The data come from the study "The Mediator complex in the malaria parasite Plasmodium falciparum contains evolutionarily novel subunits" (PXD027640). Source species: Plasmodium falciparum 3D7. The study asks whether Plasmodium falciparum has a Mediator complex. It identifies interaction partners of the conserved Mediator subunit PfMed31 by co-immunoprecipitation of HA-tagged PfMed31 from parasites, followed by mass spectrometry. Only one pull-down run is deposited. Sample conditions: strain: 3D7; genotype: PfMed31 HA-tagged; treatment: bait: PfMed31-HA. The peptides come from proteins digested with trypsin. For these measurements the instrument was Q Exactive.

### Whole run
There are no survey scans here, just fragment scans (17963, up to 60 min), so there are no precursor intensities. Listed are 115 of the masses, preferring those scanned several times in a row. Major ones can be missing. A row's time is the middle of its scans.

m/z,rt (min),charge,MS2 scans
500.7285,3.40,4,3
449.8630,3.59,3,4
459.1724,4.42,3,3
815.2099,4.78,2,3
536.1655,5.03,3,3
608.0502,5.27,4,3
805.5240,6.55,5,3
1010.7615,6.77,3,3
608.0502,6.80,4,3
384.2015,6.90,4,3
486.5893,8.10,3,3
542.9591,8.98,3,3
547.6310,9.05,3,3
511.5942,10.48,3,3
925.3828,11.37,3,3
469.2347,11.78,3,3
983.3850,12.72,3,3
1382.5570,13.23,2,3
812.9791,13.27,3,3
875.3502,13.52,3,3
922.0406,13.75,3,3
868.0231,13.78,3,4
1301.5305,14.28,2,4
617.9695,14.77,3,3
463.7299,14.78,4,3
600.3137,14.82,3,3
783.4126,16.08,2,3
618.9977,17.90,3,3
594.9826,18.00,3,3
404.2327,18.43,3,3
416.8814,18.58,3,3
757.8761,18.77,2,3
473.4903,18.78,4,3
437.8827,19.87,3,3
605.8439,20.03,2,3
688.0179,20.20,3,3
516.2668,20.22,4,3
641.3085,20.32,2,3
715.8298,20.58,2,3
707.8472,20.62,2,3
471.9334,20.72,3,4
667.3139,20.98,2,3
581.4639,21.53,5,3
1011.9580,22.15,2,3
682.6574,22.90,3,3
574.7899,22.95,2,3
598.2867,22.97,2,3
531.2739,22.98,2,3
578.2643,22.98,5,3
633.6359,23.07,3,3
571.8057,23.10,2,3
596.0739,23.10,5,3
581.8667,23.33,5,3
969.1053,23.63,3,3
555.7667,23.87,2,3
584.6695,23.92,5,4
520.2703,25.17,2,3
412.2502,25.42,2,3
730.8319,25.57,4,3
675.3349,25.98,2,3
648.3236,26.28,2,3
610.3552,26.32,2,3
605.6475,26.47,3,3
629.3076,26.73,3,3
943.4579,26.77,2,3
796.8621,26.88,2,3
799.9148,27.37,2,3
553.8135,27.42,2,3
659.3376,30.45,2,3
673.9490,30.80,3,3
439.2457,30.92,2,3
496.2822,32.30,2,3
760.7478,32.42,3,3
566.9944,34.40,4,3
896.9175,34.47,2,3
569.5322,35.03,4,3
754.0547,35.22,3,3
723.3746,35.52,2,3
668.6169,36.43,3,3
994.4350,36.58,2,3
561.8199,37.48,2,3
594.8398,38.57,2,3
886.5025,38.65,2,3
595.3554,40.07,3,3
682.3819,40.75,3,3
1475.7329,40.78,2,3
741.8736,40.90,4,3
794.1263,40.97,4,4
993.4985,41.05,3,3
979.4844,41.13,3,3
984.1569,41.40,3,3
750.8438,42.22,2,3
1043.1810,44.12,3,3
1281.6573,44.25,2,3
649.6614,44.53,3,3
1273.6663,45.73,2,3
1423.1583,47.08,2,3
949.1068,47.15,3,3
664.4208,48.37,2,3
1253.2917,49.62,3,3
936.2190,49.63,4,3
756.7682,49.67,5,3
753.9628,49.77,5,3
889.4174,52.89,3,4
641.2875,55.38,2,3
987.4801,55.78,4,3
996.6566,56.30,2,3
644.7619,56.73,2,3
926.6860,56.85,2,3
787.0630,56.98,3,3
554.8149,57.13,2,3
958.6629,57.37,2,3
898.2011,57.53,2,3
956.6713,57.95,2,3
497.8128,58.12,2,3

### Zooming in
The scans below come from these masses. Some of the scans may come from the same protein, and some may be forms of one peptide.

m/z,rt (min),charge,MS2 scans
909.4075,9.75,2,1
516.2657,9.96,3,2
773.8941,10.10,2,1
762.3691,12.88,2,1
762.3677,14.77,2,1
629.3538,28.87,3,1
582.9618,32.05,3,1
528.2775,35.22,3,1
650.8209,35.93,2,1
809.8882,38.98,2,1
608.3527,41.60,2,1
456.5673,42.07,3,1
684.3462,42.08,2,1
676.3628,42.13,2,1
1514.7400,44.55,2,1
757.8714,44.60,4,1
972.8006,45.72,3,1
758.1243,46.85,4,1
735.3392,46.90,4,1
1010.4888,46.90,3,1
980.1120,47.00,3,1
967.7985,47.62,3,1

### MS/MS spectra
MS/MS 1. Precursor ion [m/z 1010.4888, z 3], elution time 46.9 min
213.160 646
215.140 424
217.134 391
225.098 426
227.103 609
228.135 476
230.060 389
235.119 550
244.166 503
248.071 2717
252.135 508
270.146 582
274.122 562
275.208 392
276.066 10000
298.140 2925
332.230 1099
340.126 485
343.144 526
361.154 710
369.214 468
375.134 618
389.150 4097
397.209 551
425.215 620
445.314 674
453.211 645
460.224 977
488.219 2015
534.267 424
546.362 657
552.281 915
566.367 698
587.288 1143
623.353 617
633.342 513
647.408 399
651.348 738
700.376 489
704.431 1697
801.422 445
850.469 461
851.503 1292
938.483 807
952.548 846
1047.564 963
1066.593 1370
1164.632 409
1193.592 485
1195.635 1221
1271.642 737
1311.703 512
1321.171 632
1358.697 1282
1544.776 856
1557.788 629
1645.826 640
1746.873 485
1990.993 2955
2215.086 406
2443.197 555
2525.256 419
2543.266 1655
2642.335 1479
ID: N[Deamidated]C[Carbamidomethyl]IVVIDSHPFTTWYENTFGTTLGKK (confidence 0.99)
Fragment matches: 275.208 [y2]; 332.230 [y3]; 445.314 [y4]; 546.362 [y5]; 647.408 [y6]; 704.431 [y7]; 851.503 [y8]; 952.548 [y9]; 1066.593 [y10]; 1195.635 [y11]; 1358.697 [y12]; 1544.776 [y13]; 1645.826 [y14]; 1746.873 [y15]; 1990.993 [y17]; 2215.086 [y19]; 2443.197 [y21]; 1271.642 [y22++]; 1321.171 [y23++]; 276.066 [b2]; 389.150 [b3]; 488.219 [b4]; 587.288 [b5]; 700.376 [b6]; 2525.256 [y22-NH3]; 248.071 [a2]; 361.154 [a3]; 460.224 [a4]; 213.160 [internal IV]; 215.140 [internal TL]; 225.098 [internal SH]; 235.119 [internal HP]; 274.122 [internal C[Carbamidomethyl]I]; 340.126 [internal DSH]; 453.211 [internal IDSH]

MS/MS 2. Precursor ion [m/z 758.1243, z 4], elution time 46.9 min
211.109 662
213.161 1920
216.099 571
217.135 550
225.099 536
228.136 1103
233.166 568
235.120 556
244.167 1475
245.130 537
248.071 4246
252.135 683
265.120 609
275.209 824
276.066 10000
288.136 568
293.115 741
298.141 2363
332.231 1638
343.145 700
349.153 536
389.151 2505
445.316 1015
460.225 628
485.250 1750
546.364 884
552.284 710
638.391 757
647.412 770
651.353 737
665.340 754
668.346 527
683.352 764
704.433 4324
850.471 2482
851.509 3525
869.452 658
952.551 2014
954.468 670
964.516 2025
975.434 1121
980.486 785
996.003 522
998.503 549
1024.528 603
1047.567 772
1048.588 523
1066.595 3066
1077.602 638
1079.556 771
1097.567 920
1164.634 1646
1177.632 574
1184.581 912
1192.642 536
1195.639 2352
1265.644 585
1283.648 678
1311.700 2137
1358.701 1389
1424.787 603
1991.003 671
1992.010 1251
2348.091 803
The same neutral mass as scan 1, at another charge and at about the same time. The peaks in common include that scan's y6, y7, y8, y9, y10, y11, y12 and y17.
ID: N[Deamidated]C[Carbamidomethyl]IVVIDSHPFTTWYENTFGTTLGKK (confidence 0.99)
Fragment matches: 275.209 [y2]; 332.231 [y3]; 445.316 [y4]; 546.364 [y5]; 647.412 [y6]; 704.433 [y7]; 851.509 [y8]; 952.551 [y9]; 1066.595 [y10]; 1195.639 [y11]; 1358.701 [y12]; 1991.003 [y17]; 996.003 [y17++]; 276.066 [b2]; 389.151 [b3]; 1048.588 [y10-H2O]; 1177.632 [y11-H2O]; 683.352 [b6-NH3]; 248.071 [a2]; 213.161 [internal IV]; 216.099 [internal NT]; 217.135 [internal PF-CO]; 225.099 [internal SH]; 235.120 [internal HP]; 245.130 [internal PF]; 265.120 [internal YE-CO]; 288.136 [internal TW]; 293.115 [internal YE]; 1992.010 [y17 13C]

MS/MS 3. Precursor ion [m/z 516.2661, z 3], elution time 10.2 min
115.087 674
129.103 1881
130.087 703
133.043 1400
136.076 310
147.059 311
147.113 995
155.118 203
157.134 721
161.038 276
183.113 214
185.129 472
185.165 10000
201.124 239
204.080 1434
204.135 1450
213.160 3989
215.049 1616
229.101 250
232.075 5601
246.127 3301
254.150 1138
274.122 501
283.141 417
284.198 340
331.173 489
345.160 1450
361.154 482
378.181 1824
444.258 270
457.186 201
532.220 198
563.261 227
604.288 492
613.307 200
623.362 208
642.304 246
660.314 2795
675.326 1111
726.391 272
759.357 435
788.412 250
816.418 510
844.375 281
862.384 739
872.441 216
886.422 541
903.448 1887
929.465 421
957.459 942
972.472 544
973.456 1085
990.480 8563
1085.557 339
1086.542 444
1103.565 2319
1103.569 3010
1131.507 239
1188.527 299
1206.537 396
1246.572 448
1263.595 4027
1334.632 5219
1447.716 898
ID: VLAC[Carbamidomethyl]ISSRPGQC[Propionamide]GK (confidence 0.90)
Fragment matches: 147.113 [y1]; 204.135 [y2]; 378.181 [y3]; 563.261 [y5]; 660.314 [y6]; 816.418 [y7]; 903.448 [y8]; 990.480 [y9]; 1103.565 [y10]; 1263.595 [y11]; 1334.632 [y12]; 1447.716 [y13]; 213.160 [b2]; 284.198 [b3]; 129.103 [y1-H2O]; 130.087 [y1-NH3]; 361.154 [y3-NH3]; 886.422 [y8-NH3]; 972.472 [y9-H2O]; 973.456 [y9-NH3]; 1085.557 [y10-H2O]; 1086.542 [y10-NH3]; 1246.572 [y11-NH3]; 185.165 [a2]; 157.134 [internal LA-CO]; 183.113 [internal IS-H2O]; 185.129 [internal LA]; 201.124 [internal IS]; 204.080 [internal AC[Carbamidomethyl]-CO]; 232.075 [internal AC[Carbamidomethyl]]; 246.127 [internal C[Carbamidomethyl]I-CO]; 274.122 [internal C[Carbamidomethyl]I]; 283.141 [internal PGQ]; 331.173 [internal SSR]; 345.160 [internal LAC[Carbamidomethyl]]; 444.258 [internal ISSR]; 457.186 [internal PGQC[Propionamide]]; 133.043 [imm. C(cam)]

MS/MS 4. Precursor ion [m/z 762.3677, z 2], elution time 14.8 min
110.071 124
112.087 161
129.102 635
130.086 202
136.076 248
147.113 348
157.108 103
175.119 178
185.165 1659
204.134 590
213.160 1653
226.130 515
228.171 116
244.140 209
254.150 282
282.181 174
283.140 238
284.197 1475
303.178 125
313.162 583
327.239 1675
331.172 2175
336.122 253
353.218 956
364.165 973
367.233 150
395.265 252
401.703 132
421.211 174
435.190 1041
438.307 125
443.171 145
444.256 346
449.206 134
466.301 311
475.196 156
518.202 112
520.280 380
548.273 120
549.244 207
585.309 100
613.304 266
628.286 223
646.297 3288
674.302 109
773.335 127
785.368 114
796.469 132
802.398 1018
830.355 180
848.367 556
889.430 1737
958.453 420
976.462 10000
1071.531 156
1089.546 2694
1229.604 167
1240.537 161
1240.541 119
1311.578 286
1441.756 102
Compared with scan 3, the neutral mass is about 23.06 Da lighter. The peaks in common include scan 3's b2, b3, y1 and y2. Shifted by that mass: that scan's y11 to 1240.541, y12 to 1311.578.
ID: VLAC[Trioxidation]ISSRPGQC[Carbamidomethyl]GK (confidence 0.90)
Fragment matches: 147.113 [y1]; 204.134 [y2]; 364.165 [y3]; 549.244 [y5]; 646.297 [y6]; 802.398 [y7]; 401.703 [y7++]; 889.430 [y8]; 976.462 [y9]; 1089.546 [y10]; 1240.541 [y11]; 1311.578 [y12]; 213.160 [b2]; 284.197 [b3]; 435.190 [b4]; 548.273 [b5]; 129.102 [y1-H2O]; 130.086 [y1-NH3]; 475.196 [y4-NH3]; 785.368 [y7-NH3]; 1071.531 [y10-H2O]; 185.165 [a2]; 520.280 [a5]; 226.130 [internal SR-H2O]; 244.140 [internal SR]; 283.140 [internal PGQ]; 313.162 [internal SSR-H2O]; 331.172 [internal SSR]; 336.122 [internal LAC[Trioxidation]]; 443.171 [internal PGQC[Carbamidomethyl]]; 444.256 [internal ISSR]; 449.206 [internal LAC[Trioxidation]I]; 112.087 [imm. R-NH3]

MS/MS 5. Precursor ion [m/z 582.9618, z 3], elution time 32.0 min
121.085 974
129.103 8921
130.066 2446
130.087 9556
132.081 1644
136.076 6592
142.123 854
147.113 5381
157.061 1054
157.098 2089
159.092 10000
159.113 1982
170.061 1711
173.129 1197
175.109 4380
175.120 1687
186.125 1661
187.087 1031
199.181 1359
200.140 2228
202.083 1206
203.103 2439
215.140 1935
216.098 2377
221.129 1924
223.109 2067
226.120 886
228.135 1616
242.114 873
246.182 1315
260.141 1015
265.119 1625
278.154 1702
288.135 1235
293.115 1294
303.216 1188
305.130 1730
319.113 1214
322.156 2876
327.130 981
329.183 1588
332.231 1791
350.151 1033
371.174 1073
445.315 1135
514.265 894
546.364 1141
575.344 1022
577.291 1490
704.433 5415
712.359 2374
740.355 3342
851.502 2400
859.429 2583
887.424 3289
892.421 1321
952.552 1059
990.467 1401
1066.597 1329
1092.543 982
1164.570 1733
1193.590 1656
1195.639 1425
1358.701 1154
Relative to scan 1, this peptide measures about 1282.58 Da lighter. Shared peaks include scan 1's y4, y5, y7, y8, y9, y10, y11 and y12.
ID: TTWYENTFGTTLGKK (confidence 0.99)
Fragment matches: 147.113 [y1]; 332.231 [y3]; 445.315 [y4]; 546.364 [y5]; 704.433 [y7]; 851.502 [y8]; 952.552 [y9]; 1066.597 [y10]; 1195.639 [y11]; 1358.701 [y12]; 203.103 [b2]; 129.103 [y1-H2O]; 130.087 [y1-NH3]; 371.174 [b3-H2O]; 175.109 [a2]; 577.291 [p-NH3+++]; 186.125 [internal GK]; 215.140 [internal TL]; 216.098 [internal NT]; 260.141 [internal TW-CO]; 265.119 [internal YE-CO]; 288.135 [internal TW]; 293.115 [internal YE]; 322.156 [internal WY-CO]; 350.151 [internal WY]; 136.076 [imm. Y]; 159.092 [imm. W]

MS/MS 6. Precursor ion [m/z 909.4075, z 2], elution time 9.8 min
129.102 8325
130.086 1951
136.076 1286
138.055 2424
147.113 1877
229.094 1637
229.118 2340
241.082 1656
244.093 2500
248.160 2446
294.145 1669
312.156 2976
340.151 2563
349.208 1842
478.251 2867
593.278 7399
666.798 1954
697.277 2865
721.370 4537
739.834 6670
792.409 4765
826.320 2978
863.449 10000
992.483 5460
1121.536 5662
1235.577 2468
ID: [Gln->pyro-Glu]-QEVENNEEAAKDETTK (confidence 0.99)
Fragment matches: 147.113 [y1]; 248.160 [y2]; 349.208 [y3]; 478.251 [y4]; 593.278 [y5]; 721.370 [y6]; 792.409 [y7]; 863.449 [y8]; 992.483 [y9]; 1121.536 [y10]; 1235.577 [y11]; 739.834 [y13++]; 241.082 [b2]; 340.151 [b3]; 697.277 [b6]; 826.320 [b7]; 129.102 [y1-H2O]; 130.086 [y1-NH3]; 666.798 [y12-NH3++]; 312.156 [a3]; 229.094 [internal NN]; 229.118 [internal EV]; 244.093 [internal EN]

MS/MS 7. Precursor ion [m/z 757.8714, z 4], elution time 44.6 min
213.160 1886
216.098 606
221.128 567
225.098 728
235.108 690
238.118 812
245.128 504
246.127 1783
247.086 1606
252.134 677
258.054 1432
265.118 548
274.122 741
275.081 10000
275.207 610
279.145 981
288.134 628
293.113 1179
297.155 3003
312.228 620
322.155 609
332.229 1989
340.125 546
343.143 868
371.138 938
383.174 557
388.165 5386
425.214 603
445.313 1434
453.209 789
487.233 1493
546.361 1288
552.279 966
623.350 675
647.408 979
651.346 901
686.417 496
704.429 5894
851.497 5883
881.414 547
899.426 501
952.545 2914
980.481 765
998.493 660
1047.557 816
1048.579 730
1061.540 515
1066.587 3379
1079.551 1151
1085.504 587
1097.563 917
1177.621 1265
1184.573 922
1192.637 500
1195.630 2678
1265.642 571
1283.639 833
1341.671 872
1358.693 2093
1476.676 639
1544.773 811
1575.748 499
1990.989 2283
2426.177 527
Relative to scan 1, this peptide measures about 0.99 Da lighter. Shared peaks include scan 1's y7, y8, y9, y10, y11, y12, y13 and y17. Shifted by that mass: that scan's b2 to 275.081, b3 to 388.165, b4 to 487.233.
ID: NC[Carbamidomethyl]IVVIDSHPFTTWYENTFGTTLGKK (confidence 0.90)
Fragment matches: 275.207 [y2]; 332.229 [y3]; 445.313 [y4]; 546.361 [y5]; 647.408 [y6]; 704.429 [y7]; 851.497 [y8]; 952.545 [y9]; 1066.587 [y10]; 1195.630 [y11]; 1358.693 [y12]; 1544.773 [y13]; 1990.989 [y17]; 275.081 [b2]; 388.165 [b3]; 487.233 [b4]; 686.417 [y7-H2O]; 1048.579 [y10-H2O]; 1177.621 [y11-H2O]; 1341.671 [y12-NH3]; 2426.177 [y21-NH3]; 258.054 [b2-NH3]; 371.138 [b3-NH3]; 247.086 [a2]; 213.160 [internal IV]; 216.098 [internal NT]; 225.098 [internal SH]; 245.128 [internal PF]; 246.127 [internal C[Carbamidomethyl]I-CO]; 265.118 [internal YE-CO]; 274.122 [internal C[Carbamidomethyl]I]; 288.134 [internal TW]; 293.113 [internal YE]; 312.228 [internal IVV]; 340.125 [internal DSH]; 453.209 [internal IDSH]

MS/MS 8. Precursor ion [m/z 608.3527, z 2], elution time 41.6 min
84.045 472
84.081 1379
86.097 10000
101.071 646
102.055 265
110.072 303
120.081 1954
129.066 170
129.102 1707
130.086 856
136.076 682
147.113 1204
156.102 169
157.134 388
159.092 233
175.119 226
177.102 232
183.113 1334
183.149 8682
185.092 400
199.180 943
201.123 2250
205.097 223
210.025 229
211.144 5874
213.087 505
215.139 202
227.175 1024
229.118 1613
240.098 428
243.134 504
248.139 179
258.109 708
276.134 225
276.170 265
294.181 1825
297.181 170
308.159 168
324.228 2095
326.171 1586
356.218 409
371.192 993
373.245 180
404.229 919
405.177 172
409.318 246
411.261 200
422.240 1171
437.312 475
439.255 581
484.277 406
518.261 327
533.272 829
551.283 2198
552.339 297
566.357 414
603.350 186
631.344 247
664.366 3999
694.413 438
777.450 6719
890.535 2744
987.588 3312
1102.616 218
ID: IDPLLLEQFK (confidence 0.99)
Fragment matches: 147.113 [y1]; 294.181 [y2]; 422.240 [y3]; 551.283 [y4]; 664.366 [y5]; 777.450 [y6]; 890.535 [y7]; 987.588 [y8]; 1102.616 [y9]; 229.118 [b2]; 326.171 [b3]; 439.255 [b4]; 552.339 [b5]; 129.102 [y1-H2O]; 130.086 [y1-NH3]; 276.170 [y2-H2O]; 404.229 [y3-H2O]; 533.272 [y4-H2O]; 308.159 [b3-H2O]; 201.123 [a2]; 411.261 [a4]; 183.149 [internal PL-CO]; 185.092 [internal DP-CO]; 199.180 [internal LL-CO]; 211.144 [internal PL]; 213.087 [internal DP]; 215.139 [internal LE-CO]; 227.175 [internal LL]; 240.098 [internal EQ-H2O]; 243.134 [internal LE]; 248.139 [internal QF-CO]; 258.109 [internal EQ]; 276.134 [internal QF]; 324.228 [internal PLL]; 356.218 [internal LLE]; 371.192 [internal LEQ]; 405.177 [internal EQF]; 437.312 [internal PLLL]; 484.277 [internal LLEQ]; 518.261 [internal LEQF]; 566.357 [internal PLLLE]; 694.413 [internal PLLLEQ]; 84.045 [imm. E-H2O]; 84.081 [imm. K-NH3]; 86.097 [imm. L/I]; 101.071 [imm. Q]; 102.055 [imm. E]; 120.081 [imm. F]

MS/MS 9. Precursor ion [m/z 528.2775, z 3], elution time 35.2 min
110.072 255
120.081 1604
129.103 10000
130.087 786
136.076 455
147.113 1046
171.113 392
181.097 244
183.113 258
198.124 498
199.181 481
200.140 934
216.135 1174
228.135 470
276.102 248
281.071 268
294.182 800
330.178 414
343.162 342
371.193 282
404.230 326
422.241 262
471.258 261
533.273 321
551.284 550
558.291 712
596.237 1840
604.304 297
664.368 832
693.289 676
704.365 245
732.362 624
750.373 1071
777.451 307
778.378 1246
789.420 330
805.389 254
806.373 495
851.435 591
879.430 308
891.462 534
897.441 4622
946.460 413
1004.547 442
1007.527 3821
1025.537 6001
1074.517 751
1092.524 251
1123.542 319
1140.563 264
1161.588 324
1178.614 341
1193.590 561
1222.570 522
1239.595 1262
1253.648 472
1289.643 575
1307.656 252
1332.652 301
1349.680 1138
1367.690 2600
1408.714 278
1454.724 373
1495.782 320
Relative to scan 8, the neutral mass is about 367.12 Da heavier. Recurring here: that scan's y1, y2, y3, y4, y5 and y6. Shifted by that mass: that scan's b2 to 596.237 (b5 here), b3 to 693.289 (b6 here), b4 to 806.373 (b7 here).
ID: SKNIDPLLLEQFK with a calcium ion in place of two protons (+37.947 Da) (unlocalised) (confidence 0.90)
Fragment matches: 147.113 [y1]; 294.182 [y2]; 422.241 [y3]; 551.284 [y4]; 664.368 [y5]; 777.451 [y6]; 1140.563 [y9]; 1253.648 [y10]; 1367.690 [y11]; 1495.782 [y12]; 216.135 [b2]; 330.178 [b3]; 596.237 [b5]; 693.289 [b6]; 806.373 [b7]; 1161.588 [b10]; 1289.643 [b11]; 129.103 [y1-H2O]; 130.087 [y1-NH3]; 404.230 [y3-H2O]; 533.273 [y4-H2O]; 1123.542 [y9-NH3]; 1349.680 [y11-H2O]; 198.124 [b2-H2O]; 778.378 [a7]; 371.193 [internal LEQ]; 120.081 [imm. F]

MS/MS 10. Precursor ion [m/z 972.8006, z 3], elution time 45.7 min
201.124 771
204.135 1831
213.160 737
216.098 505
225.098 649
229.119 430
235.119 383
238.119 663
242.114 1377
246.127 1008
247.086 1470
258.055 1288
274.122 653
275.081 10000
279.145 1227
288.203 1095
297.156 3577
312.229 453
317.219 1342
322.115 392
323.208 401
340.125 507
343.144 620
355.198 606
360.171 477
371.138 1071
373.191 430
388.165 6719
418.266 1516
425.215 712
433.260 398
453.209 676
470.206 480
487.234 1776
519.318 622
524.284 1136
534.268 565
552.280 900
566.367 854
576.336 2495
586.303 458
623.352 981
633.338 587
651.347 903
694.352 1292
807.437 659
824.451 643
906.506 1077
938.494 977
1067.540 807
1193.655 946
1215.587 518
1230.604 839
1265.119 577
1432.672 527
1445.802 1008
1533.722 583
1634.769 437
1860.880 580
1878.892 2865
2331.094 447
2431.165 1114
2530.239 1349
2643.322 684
Compared with scan 7, the neutral mass is about 112.08 Da lighter. The peaks in common include that scan's b2, b3 and b4. Shifted by that mass: scan 7's y13 to 1432.672 (y12 here), y17 to 1878.892 (y16 here).
ID: NC[Carbamidomethyl]IVVIDSHPFTTW[Oxidation]YENTFGTTLGK (confidence 0.90)
Fragment matches: 204.135 [y2]; 317.219 [y3]; 418.266 [y4]; 519.318 [y5]; 576.336 [y6]; 824.451 [y8]; 938.494 [y9]; 1067.540 [y10]; 534.268 [y10++]; 1230.604 [y11]; 1432.672 [y12]; 1533.722 [y13]; 1634.769 [y14]; 1878.892 [y16]; 2331.094 [y20]; 1215.587 [y21++]; 1265.119 [y22++]; 275.081 [b2]; 388.165 [b3]; 487.234 [b4]; 586.303 [b5]; 201.124 [y4-NH3++]; 1860.880 [y16-H2O]; 258.055 [b2-NH3]; 371.138 [b3-NH3]; 470.206 [b4-NH3]; 247.086 [a2]; 360.171 [a3]; 213.160 [internal IV]; 216.098 [internal NT]; 225.098 [internal SH]; 229.119 [internal ID]; 235.119 [internal HP]; 246.127 [internal C[Carbamidomethyl]I-CO]; 274.122 [internal C[Carbamidomethyl]I]; 312.229 [internal IVV]; 322.115 [internal DSH-H2O]; 340.125 [internal DSH]; 373.191 [internal C[Carbamidomethyl]IV]; 453.209 [internal IDSH]

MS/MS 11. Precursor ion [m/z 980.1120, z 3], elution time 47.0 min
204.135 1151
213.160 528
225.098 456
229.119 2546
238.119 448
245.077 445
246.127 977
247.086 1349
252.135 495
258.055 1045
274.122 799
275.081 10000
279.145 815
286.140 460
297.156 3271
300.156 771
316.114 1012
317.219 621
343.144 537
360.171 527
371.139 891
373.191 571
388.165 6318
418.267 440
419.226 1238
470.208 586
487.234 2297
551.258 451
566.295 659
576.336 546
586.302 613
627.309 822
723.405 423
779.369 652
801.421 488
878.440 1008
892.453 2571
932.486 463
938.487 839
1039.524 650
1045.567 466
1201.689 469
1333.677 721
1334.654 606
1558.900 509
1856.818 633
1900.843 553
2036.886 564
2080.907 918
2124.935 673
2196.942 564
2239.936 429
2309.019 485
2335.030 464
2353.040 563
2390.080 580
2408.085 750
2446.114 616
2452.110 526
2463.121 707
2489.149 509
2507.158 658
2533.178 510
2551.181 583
Relative to scan 10, this peptide measures about 21.93 Da heavier. Recurring here: that scan's b3, b4, b5, y2, y3, y4, y6 and y9. Moved by the same mass: scan 10's y16 to 1900.843, y20 to 2353.040.
ID: NC[Carbamidomethyl]IVVIDSHPFTTWYENTFGTTLGK with a calcium ion in place of two protons (+37.947 Da); the site is not settled (confidence 0.90)
Fragment matches: 204.135 [y2]; 317.219 [y3]; 418.267 [y4]; 576.336 [y6]; 723.405 [y7]; 938.487 [y9]; 1900.843 [y16]; 2124.935 [y18]; 2353.040 [y20]; 2452.110 [y21]; 2551.181 [y22]; 275.081 [b2]; 388.165 [b3]; 487.234 [b4]; 586.302 [b5]; 2335.030 [y20-H2O]; 2533.178 [y22-H2O]; 258.055 [b2-NH3]; 371.139 [b3-NH3]; 470.208 [b4-NH3]; 247.086 [a2]; 360.171 [a3]; 213.160 [internal IV]; 225.098 [internal SH]; 229.119 [internal ID]; 246.127 [internal C[Carbamidomethyl]I-CO]; 274.122 [internal C[Carbamidomethyl]I]; 373.191 [internal C[Carbamidomethyl]IV]

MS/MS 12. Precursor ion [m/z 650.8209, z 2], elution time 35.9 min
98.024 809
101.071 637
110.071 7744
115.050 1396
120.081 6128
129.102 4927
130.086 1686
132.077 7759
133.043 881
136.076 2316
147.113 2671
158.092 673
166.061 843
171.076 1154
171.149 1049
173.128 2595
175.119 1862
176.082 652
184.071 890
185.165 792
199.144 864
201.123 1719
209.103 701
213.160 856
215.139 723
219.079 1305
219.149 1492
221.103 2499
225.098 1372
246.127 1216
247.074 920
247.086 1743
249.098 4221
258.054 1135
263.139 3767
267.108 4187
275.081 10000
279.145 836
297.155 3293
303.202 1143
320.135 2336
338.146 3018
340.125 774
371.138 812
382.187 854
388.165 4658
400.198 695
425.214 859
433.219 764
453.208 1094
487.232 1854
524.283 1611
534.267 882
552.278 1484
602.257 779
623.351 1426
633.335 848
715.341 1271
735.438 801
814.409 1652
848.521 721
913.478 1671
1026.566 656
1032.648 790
Relative to scan 7, the neutral mass is about 1727.83 Da lighter. Shared peaks include scan 7's b2, b3 and b4.
ID: NC[Carbamidomethyl]IVVIDSHPF (confidence 0.99)
Fragment matches: 263.139 [y2]; 400.198 [y3]; 602.257 [y5]; 715.341 [y6]; 913.478 [y8]; 1026.566 [y9]; 275.081 [b2]; 388.165 [b3]; 487.232 [b4]; 814.409 [b7]; 382.187 [y3-H2O]; 258.054 [b2-NH3]; 371.138 [b3-NH3]; 247.086 [a2]; 340.125 [internal DSH]; 453.208 [internal IDSH]; 110.071 [imm. H]; 120.081 [imm. F]; 133.043 [imm. C(cam)]

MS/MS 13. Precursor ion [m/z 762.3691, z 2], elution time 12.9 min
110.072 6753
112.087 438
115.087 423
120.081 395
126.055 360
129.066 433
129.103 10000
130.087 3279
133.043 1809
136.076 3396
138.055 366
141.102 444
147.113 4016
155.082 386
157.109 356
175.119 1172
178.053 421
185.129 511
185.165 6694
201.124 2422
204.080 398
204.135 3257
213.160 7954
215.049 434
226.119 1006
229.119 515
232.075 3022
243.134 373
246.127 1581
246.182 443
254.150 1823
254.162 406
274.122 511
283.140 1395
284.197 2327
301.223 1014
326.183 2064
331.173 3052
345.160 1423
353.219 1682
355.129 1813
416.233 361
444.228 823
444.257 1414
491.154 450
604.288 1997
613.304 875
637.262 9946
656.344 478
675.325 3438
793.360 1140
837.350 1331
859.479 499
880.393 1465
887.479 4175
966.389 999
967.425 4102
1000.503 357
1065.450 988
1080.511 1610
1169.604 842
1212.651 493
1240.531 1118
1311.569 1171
The same precursor as scan 4, but 2 min earlier. A modification may sit on another residue here, which would move the fragments between the two sites. Shared peaks include that scan's b2, b3, y1, y2, y11 and y12.
ID: VLAC[Carbamidomethyl]ISSRPGQC[Trioxidation]GK (confidence 0.90)
Fragment matches: 147.113 [y1]; 204.135 [y2]; 355.129 [y3]; 637.262 [y6]; 793.360 [y7]; 880.393 [y8]; 967.425 [y9]; 1080.511 [y10]; 1240.531 [y11]; 1311.569 [y12]; 213.160 [b2]; 284.197 [b3]; 444.228 [b4]; 887.479 [b8]; 1169.604 [b11]; 129.103 [y1-H2O]; 130.087 [y1-NH3]; 185.165 [a2]; 416.233 [a4]; 859.479 [a8]; 155.082 [internal PG]; 185.129 [internal LA]; 201.124 [internal IS]; 204.080 [internal AC[Carbamidomethyl]-CO]; 232.075 [internal AC[Carbamidomethyl]]; 246.127 [internal C[Carbamidomethyl]I-CO]; 254.162 [internal RP]; 274.122 [internal C[Carbamidomethyl]I]; 283.140 [internal PGQ]; 331.173 [internal SSR]; 345.160 [internal LAC[Carbamidomethyl]]; 444.257 [internal ISSR]; 491.154 [internal PGQC[Trioxidation]G]; 112.087 [imm. R-NH3]; 133.043 [imm. C(cam)]

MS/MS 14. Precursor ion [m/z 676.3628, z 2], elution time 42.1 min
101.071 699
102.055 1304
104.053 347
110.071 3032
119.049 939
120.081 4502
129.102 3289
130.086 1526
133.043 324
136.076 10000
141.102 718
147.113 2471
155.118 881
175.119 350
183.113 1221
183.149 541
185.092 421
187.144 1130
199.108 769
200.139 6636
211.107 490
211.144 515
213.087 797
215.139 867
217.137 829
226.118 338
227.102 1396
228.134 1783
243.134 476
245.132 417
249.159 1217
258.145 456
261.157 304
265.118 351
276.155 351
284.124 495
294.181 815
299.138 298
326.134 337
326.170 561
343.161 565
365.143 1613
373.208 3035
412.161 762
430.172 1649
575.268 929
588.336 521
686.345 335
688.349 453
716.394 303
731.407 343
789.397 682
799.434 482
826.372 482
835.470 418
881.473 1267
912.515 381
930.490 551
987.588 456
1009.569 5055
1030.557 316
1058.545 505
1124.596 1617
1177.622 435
Compared with scan 9, the neutral mass is about 231.10 Da lighter. The peaks in common include scan 9's y1 and y2. Shifted by that mass: that scan's b10 to 930.490 (b8 here), b11 to 1058.545 (b9 here).
ID: NIDPLLLEQFK, carrying a sodium ion in place of a proton (+21.982 Da) at an undetermined site (confidence 0.90)
Fragment matches: 147.113 [y1]; 294.181 [y2]; 686.345 [y5]; 799.434 [y6]; 912.515 [y7]; 1009.569 [y8]; 1124.596 [y9]; 228.134 [b2]; 343.161 [b3]; 930.490 [b8]; 1058.545 [b9]; 129.102 [y1-H2O]; 130.086 [y1-NH3]; 211.107 [b2-NH3]; 326.134 [b3-NH3]; 200.139 [a2]; 1030.557 [a9]; 326.170 [internal IDP]; 588.336 [internal PLLLE[Cation:Na]]; 716.394 [internal PLLLE[Cation:Na]Q]; 101.071 [imm. Q]; 120.081 [imm. F]

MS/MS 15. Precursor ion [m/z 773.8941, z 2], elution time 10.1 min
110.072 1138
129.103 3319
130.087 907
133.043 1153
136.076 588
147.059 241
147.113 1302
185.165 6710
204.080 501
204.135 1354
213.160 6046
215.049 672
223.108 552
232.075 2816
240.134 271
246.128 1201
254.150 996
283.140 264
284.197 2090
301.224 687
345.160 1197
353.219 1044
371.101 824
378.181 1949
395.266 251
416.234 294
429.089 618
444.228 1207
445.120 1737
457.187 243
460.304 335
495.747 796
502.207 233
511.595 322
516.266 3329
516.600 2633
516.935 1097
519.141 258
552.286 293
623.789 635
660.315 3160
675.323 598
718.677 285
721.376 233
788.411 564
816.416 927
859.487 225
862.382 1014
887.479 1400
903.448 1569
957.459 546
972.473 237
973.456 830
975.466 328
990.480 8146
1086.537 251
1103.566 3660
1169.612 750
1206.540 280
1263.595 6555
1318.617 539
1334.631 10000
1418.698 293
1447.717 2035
Same neutral mass as scan 3, at another charge and at about the same time. Shared peaks include that scan's y6, y7, y8, y9, y10, y11, y12 and y13.
ID: VLAC[Carbamidomethyl]ISSRPGQC[Propionamide]GK (confidence 0.90)
Fragment matches: 147.113 [y1]; 204.135 [y2]; 378.181 [y3]; 660.315 [y6]; 816.416 [y7]; 903.448 [y8]; 990.480 [y9]; 495.747 [y9++]; 1103.566 [y10]; 552.286 [y10++]; 1263.595 [y11]; 1334.631 [y12]; 1447.717 [y13]; 213.160 [b2]; 284.197 [b3]; 444.228 [b4]; 887.479 [b8]; 1169.612 [b11]; 129.103 [y1-H2O]; 130.087 [y1-NH3]; 972.473 [y9-H2O]; 973.456 [y9-NH3]; 1086.537 [y10-NH3]; 623.789 [y11-NH3++]; 185.165 [a2]; 416.234 [a4]; 859.487 [a8]; 204.080 [internal AC[Carbamidomethyl]-CO]; 232.075 [internal AC[Carbamidomethyl]]; 283.140 [internal PGQ]; 345.160 [internal LAC[Carbamidomethyl]]; 457.187 [internal PGQC[Propionamide]]; 133.043 [imm. C(cam)]

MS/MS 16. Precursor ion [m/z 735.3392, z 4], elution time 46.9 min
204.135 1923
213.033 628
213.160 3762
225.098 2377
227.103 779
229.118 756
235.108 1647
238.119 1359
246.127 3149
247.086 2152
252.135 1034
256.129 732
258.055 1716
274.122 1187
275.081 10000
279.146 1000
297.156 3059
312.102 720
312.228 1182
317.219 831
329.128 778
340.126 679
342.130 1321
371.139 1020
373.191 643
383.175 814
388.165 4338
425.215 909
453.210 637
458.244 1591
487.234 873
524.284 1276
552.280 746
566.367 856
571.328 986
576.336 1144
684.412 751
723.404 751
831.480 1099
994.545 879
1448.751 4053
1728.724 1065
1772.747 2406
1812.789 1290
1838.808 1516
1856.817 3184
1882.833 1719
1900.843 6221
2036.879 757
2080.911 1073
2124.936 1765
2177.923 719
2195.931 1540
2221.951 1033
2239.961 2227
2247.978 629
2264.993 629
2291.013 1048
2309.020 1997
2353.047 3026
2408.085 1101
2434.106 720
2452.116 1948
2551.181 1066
ID: NC[Carbamidomethyl]IVVIDSHPFTTWYENTFGTTLGK plus a calcium ion in place of two protons (+37.947 Da), site not determined (confidence 0.40) or anything else (confidence 0.60)
Fragment matches: 204.135 [y2]; 317.219 [y3]; 576.336 [y6]; 723.404 [y7]; 1900.843 [y16]; 2124.936 [y18]; 2239.961 [y19]; 2353.047 [y20]; 2452.116 [y21]; 2551.181 [y22]; 275.081 [b2]; 388.165 [b3]; 487.234 [b4]; 1882.833 [y16-H2O]; 2221.951 [y19-H2O]; 2434.106 [y21-H2O]; 258.055 [b2-NH3]; 371.139 [b3-NH3]; 247.086 [a2]; 213.160 [internal IV]; 225.098 [internal SH]; 229.118 [internal ID]; 246.127 [internal C[Carbamidomethyl]I-CO]; 274.122 [internal C[Carbamidomethyl]I]; 312.228 [internal IVV]; 340.126 [internal DSH]; 373.191 [internal C[Carbamidomethyl]IV]; 453.210 [internal IDSH]

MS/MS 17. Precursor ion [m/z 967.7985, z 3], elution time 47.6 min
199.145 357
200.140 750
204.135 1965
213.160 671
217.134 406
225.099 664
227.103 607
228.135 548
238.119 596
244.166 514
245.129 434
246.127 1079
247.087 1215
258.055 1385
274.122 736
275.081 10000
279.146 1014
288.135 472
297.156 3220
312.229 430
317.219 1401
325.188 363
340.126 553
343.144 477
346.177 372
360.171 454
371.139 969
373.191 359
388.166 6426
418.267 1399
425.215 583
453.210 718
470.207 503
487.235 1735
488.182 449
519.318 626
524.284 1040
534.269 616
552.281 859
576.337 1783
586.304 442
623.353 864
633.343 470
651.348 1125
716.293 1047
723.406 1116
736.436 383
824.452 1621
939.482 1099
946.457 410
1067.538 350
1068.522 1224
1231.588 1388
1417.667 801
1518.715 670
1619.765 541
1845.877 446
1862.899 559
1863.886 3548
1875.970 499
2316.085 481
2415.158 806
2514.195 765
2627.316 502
Compared with scan 2, the neutral mass is about 128.09 Da lighter. Moved by the same mass: that scan's y3 to 204.135 (y2 here), y4 to 317.219 (y3 here), y5 to 418.267 (y4 here), y6 to 519.318 (y5 here), y7 to 576.337 (y6 here).
ID: NC[Carbamidomethyl]IVVIDSHPFTTWYEN[Deamidated]TFGTTLGK (confidence 0.99)
Fragment matches: 204.135 [y2]; 317.219 [y3]; 418.267 [y4]; 519.318 [y5]; 576.337 [y6]; 723.406 [y7]; 824.452 [y8]; 939.482 [y9]; 1068.522 [y10]; 1231.588 [y11]; 1417.667 [y12]; 1518.715 [y13]; 1619.765 [y14]; 1863.886 [y16]; 2316.085 [y20]; 2415.158 [y21]; 2627.316 [y23]; 275.081 [b2]; 388.166 [b3]; 487.235 [b4]; 586.304 [b5]; 1845.877 [y16-H2O]; 258.055 [b2-NH3]; 371.139 [b3-NH3]; 470.207 [b4-NH3]; 247.087 [a2]; 360.171 [a3]; 199.145 [internal VV]; 213.160 [internal IV]; 217.134 [internal PF-CO]; 225.099 [internal SH]; 245.129 [internal PF]; 246.127 [internal C[Carbamidomethyl]I-CO]; 274.122 [internal C[Carbamidomethyl]I]; 288.135 [internal TW]; 312.229 [internal IVV]; 340.126 [internal DSH]; 346.177 [internal PFT]; 373.191 [internal C[Carbamidomethyl]IV]; 453.210 [internal IDSH]

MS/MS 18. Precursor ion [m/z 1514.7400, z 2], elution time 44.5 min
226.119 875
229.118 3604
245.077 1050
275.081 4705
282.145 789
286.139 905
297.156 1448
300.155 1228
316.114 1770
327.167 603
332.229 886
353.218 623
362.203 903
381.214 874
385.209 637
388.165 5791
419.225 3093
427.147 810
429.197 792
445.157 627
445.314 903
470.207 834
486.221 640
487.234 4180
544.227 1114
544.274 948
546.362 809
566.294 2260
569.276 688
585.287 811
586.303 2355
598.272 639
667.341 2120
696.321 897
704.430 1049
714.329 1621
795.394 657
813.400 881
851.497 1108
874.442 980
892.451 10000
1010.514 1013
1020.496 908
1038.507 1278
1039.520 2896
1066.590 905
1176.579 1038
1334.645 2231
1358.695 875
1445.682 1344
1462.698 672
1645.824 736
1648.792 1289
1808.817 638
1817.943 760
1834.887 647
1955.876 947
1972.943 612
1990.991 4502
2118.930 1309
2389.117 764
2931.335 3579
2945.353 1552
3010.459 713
Same neutral mass as scan 7, at another charge and at about the same time. Shared peaks include scan 7's y3, y4, y5, y7, y8, y10, y12 and y17.
ID: NC[Carbamidomethyl]IVVIDSHPFTTWYENTFGTTLGKK (confidence 0.99)
Fragment matches: 332.229 [y3]; 445.314 [y4]; 546.362 [y5]; 704.430 [y7]; 851.497 [y8]; 1066.590 [y10]; 1358.695 [y12]; 1645.824 [y14]; 1990.991 [y17]; 275.081 [b2]; 388.165 [b3]; 487.234 [b4]; 586.303 [b5]; 1038.507 [b9]; 470.207 [b4-NH3]; 569.276 [b5-NH3]; 1020.496 [b9-H2O]; 1010.514 [a9]

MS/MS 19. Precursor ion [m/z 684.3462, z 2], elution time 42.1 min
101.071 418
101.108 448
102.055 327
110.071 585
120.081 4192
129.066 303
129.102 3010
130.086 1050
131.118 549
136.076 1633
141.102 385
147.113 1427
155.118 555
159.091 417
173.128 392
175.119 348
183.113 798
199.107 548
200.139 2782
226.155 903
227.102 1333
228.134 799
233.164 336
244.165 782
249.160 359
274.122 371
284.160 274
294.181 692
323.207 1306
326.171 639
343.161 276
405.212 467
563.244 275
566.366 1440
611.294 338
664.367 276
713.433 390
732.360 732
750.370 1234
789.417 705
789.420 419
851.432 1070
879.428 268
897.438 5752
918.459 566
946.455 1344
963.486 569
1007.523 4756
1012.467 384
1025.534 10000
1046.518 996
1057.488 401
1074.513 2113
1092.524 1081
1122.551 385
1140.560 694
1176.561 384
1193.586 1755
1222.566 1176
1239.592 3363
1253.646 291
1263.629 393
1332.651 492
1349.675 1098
Relative to scan 9, the neutral mass is about 215.13 Da lighter. Recurring here: scan 9's y1, y2, y9 and y10. Shifted by that mass: that scan's b10 to 946.455 (b8 here), b11 to 1074.513 (b9 here).
ID: NIDPLLLEQFK plus a calcium ion in place of two protons (+37.947 Da), site not determined (confidence 0.90)
Fragment matches: 147.113 [y1]; 294.181 [y2]; 1025.534 [y8]; 1140.560 [y9]; 1253.646 [y10]; 228.134 [b2]; 343.161 [b3]; 946.455 [b8]; 1074.513 [b9]; 129.102 [y1-H2O]; 130.086 [y1-NH3]; 405.212 [y3-NH3]; 1007.523 [y8-H2O]; 1122.551 [y9-H2O]; 1057.488 [b9-NH3]; 200.139 [a2]; 918.459 [a8]; 1046.518 [a9]; 326.171 [internal IDP]; 732.360 [internal PLLLE[Cation:Ca]Q]; 101.071 [imm. Q]; 101.108 [imm. K]; 120.081 [imm. F]

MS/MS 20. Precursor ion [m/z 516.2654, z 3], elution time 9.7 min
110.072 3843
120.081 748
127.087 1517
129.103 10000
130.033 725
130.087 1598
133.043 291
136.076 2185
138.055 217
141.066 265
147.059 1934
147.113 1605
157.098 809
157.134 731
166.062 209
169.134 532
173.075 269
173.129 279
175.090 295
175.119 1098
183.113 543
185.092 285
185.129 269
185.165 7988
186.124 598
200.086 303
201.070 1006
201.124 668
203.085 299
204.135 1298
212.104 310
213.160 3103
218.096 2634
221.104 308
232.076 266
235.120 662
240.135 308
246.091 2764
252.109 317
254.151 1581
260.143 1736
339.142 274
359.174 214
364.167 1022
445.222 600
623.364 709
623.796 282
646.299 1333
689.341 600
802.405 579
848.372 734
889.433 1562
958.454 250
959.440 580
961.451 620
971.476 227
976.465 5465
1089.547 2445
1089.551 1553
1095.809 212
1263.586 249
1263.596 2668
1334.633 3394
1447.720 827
Same neutral mass as scan 15, at another charge and at about the same time. A modification may sit on another residue here, which would move the fragments between the two sites. Recurring here: that scan's b2, y1, y2, y11, y12 and y13.
ID: VLAC[Propionamide]ISSRPGQC[Carbamidomethyl]GK (confidence 0.90)
Fragment matches: 147.113 [y1]; 204.135 [y2]; 364.167 [y3]; 646.299 [y6]; 802.405 [y7]; 889.433 [y8]; 445.222 [y8++]; 976.465 [y9]; 1089.547 [y10]; 1263.596 [y11]; 1334.633 [y12]; 1447.720 [y13]; 213.160 [b2]; 129.103 [y1-H2O]; 130.087 [y1-NH3]; 186.124 [y2-H2O]; 958.454 [y9-H2O]; 959.440 [y9-NH3]; 185.165 [a2]; 157.134 [internal LA-CO]; 173.129 [internal IS-CO]; 183.113 [internal IS-H2O]; 185.129 [internal LA]; 201.124 [internal IS]; 218.096 [internal AC[Propionamide]-CO]; 246.091 [internal AC[Propionamide]]; 359.174 [internal LAC[Propionamide]]; 133.043 [imm. C(cam)]

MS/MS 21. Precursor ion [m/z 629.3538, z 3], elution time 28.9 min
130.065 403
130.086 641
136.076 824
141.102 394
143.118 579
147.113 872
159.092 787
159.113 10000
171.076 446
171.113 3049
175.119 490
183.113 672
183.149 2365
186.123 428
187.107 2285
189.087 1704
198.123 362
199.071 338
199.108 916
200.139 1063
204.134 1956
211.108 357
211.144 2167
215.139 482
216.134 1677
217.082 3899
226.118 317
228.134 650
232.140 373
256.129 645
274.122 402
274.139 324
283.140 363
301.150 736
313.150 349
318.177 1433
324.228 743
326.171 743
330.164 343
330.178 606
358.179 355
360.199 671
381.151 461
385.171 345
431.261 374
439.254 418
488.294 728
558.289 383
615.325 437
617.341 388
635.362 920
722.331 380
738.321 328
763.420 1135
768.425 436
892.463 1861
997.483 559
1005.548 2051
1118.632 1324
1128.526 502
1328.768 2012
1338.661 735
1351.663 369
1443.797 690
Relative to scan 9, the neutral mass is about 303.23 Da heavier. Recurring here: that scan's b2 and b3. Shifted by that mass: that scan's y9 to 1443.797 (y12 here).
ID: SKNIDPLLLEQFKQGR (confidence 0.99)
Fragment matches: 175.119 [y1]; 232.140 [y2]; 360.199 [y3]; 488.294 [y4]; 635.362 [y5]; 763.420 [y6]; 892.463 [y7]; 1005.548 [y8]; 1118.632 [y9]; 1328.768 [y11]; 1443.797 [y12]; 216.134 [b2]; 330.178 [b3]; 558.289 [b5]; 768.425 [b7]; 198.123 [b2-H2O]; 199.108 [b2-NH3]; 313.150 [b3-NH3]; 617.341 [b11-H2O++]; 324.228 [internal PLL]; 326.171 [internal IDP]; 439.254 [internal IDPL]

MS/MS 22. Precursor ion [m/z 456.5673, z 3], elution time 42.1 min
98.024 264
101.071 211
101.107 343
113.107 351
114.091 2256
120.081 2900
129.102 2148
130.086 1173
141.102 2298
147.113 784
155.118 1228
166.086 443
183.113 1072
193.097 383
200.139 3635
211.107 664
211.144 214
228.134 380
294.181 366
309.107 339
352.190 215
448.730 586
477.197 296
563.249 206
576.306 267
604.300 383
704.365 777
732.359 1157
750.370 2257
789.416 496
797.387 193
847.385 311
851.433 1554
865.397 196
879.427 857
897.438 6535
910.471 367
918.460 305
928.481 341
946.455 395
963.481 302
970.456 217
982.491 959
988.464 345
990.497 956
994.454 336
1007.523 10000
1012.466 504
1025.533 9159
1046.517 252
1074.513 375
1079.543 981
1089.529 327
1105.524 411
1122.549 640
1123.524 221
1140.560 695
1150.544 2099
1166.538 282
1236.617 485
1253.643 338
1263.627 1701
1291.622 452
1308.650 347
Same neutral mass as scan 19, in a different charge state and at about the same time. The peaks in common include that scan's b2, b8, b9, y1, y2, y8, y9 and y10.
ID: NIDPLLLEQFK and a calcium ion in place of two protons (+37.947 Da), position not fixed by the fragments (confidence 0.90)
Fragment matches: 147.113 [y1]; 294.181 [y2]; 928.481 [y7]; 1025.533 [y8]; 1140.560 [y9]; 1253.643 [y10]; 228.134 [b2]; 946.455 [b8]; 1074.513 [b9]; 129.102 [y1-H2O]; 130.086 [y1-NH3]; 797.387 [y6-H2O]; 910.471 [y7-H2O]; 1007.523 [y8-H2O]; 1122.549 [y9-H2O]; 1123.524 [y9-NH3]; 1236.617 [y10-NH3]; 211.107 [b2-NH3]; 200.139 [a2]; 918.460 [a8]; 1046.517 [a9]; 211.144 [internal PL]; 604.300 [internal PLLLE[Cation:Ca]]; 732.359 [internal PLLLE[Cation:Ca]Q]; 101.071 [imm. Q]; 101.107 [imm. K]; 120.081 [imm. F]

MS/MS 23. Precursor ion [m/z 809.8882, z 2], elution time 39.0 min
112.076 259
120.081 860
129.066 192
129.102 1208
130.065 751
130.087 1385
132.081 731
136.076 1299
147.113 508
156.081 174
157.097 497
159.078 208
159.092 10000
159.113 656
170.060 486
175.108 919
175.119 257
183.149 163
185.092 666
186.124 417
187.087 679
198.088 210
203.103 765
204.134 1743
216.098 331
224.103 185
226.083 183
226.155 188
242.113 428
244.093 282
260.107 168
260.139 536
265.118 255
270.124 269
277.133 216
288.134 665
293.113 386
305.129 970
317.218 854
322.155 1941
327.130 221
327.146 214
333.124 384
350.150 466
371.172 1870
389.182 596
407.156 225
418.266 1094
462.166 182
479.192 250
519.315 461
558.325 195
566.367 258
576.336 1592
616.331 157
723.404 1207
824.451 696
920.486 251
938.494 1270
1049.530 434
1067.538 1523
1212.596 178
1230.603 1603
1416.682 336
Against scan 5, this peptide measures about 128.10 Da lighter. Shared peaks include scan 5's b2 and y1. Shifted by that mass: that scan's y3 to 204.134 (y2 here), y4 to 317.218 (y3 here), y5 to 418.266 (y4 here), y7 to 576.336 (y6 here), y8 to 723.404 (y7 here).
ID: TTWYENTFGTTLGK (confidence 0.99)
Fragment matches: 147.113 [y1]; 204.134 [y2]; 317.218 [y3]; 418.266 [y4]; 519.315 [y5]; 576.336 [y6]; 723.404 [y7]; 824.451 [y8]; 938.494 [y9]; 1067.538 [y10]; 1230.603 [y11]; 1416.682 [y12]; 203.103 [b2]; 389.182 [b3]; 129.102 [y1-H2O]; 130.087 [y1-NH3]; 186.124 [y2-H2O]; 558.325 [y6-H2O]; 920.486 [y9-H2O]; 1049.530 [y10-H2O]; 1212.596 [y11-H2O]; 185.092 [b2-H2O]; 371.172 [b3-H2O]; 175.108 [a2]; 159.078 [internal GT]; 198.088 [internal NT-H2O]; 216.098 [internal NT]; 226.083 [internal EN-H2O]; 244.093 [internal EN]; 260.139 [internal TW-CO]; 265.118 [internal YE-CO]; 270.124 [internal TW-H2O]; 288.134 [internal TW]; 293.113 [internal YE]; 322.155 [internal WY-CO]; 350.150 [internal WY]; 407.156 [internal YEN]; 479.192 [internal WYE]; 120.081 [imm. F]; 136.076 [imm. Y]; 159.092 [imm. W]

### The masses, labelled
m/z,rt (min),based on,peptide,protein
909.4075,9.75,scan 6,[Gln->pyro-Glu]-QEVENNEEAAKDETTK,40S ribosomal protein S8 (Q8IM10)
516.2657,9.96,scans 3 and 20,VLAC[Carbamidomethyl]ISSRPGQC[Propionamide]GK,40S ribosomal protein S8 (Q8IM10)
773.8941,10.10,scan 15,VLAC[Carbamidomethyl]ISSRPGQC[Propionamide]GK,40S ribosomal protein S8 (Q8IM10)
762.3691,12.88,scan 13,VLAC[Carbamidomethyl]ISSRPGQC[Trioxidation]GK,40S ribosomal protein S8 (Q8IM10)
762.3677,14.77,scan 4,VLAC[Trioxidation]ISSRPGQC[Carbamidomethyl]GK,40S ribosomal protein S8 (Q8IM10)
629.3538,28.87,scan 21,SKNIDPLLLEQFKQGR,40S ribosomal protein S8 (Q8IM10)
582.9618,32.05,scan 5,TTWYENTFGTTLGKK,40S ribosomal protein S8 (Q8IM10)
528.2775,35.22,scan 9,"SKNIDPLLLEQFK and a calcium ion in place of two protons (+37.947 Da), position not fixed by the fragments",40S ribosomal protein S8 (Q8IM10)
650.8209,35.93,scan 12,NC[Carbamidomethyl]IVVIDSHPF,40S ribosomal protein S8 (Q8IM10)
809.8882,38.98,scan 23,TTWYENTFGTTLGK,40S ribosomal protein S8 (Q8IM10)
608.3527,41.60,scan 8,IDPLLLEQFK,40S ribosomal protein S8 (Q8IM10)
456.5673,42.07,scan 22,"NIDPLLLEQFK, carrying a calcium ion in place of two protons (+37.947 Da) at an undetermined site",40S ribosomal protein S8 (Q8IM10)
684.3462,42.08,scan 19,NIDPLLLEQFK + a calcium ion in place of two protons (+37.947 Da) (site open),40S ribosomal protein S8 (Q8IM10)
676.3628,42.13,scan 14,"NIDPLLLEQFK, carrying a sodium ion in place of a proton (+21.982 Da) at an undetermined site",40S ribosomal protein S8 (Q8IM10)
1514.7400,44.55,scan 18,NC[Carbamidomethyl]IVVIDSHPFTTWYENTFGTTLGKK,40S ribosomal protein S8 (Q8IM10)
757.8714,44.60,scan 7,NC[Carbamidomethyl]IVVIDSHPFTTWYENTFGTTLGKK,40S ribosomal protein S8 (Q8IM10)
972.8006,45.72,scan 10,NC[Carbamidomethyl]IVVIDSHPFTTW[Oxidation]YENTFGTTLGK,40S ribosomal protein S8 (Q8IM10)
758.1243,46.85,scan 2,N[Deamidated]C[Carbamidomethyl]IVVIDSHPFTTWYENTFGTTLGKK,40S ribosomal protein S8 (Q8IM10)
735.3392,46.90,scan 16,NC[Carbamidomethyl]IVVIDSHPFTTWYENTFGTTLGK with a calcium ion in place of two protons (+37.947 Da) (unlocalised) (only a guess),"40S ribosomal protein S8 (Q8IM10), if the peptide is right"
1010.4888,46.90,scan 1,N[Deamidated]C[Carbamidomethyl]IVVIDSHPFTTWYENTFGTTLGKK,40S ribosomal protein S8 (Q8IM10)
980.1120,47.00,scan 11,NC[Carbamidomethyl]IVVIDSHPFTTWYENTFGTTLGK + a calcium ion in place of two protons (+37.947 Da) (site open),40S ribosomal protein S8 (Q8IM10)
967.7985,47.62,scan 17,NC[Carbamidomethyl]IVVIDSHPFTTWYEN[Deamidated]TFGTTLGK,40S ribosomal protein S8 (Q8IM10)

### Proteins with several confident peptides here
- Scans 1, 2, 3, 4, 5, 6, 7, 8, 9, 10, 11, 12, 13, 14, 15, 17, 18, 19, 20, 21, 22 and 23: 11 peptides of 40S ribosomal protein S8 (PF3D7_1408600, Q8IM10). These scans cover residues 99-124, 139-154 and 165-194 of its 218 residues. Scan 16 may belong here too.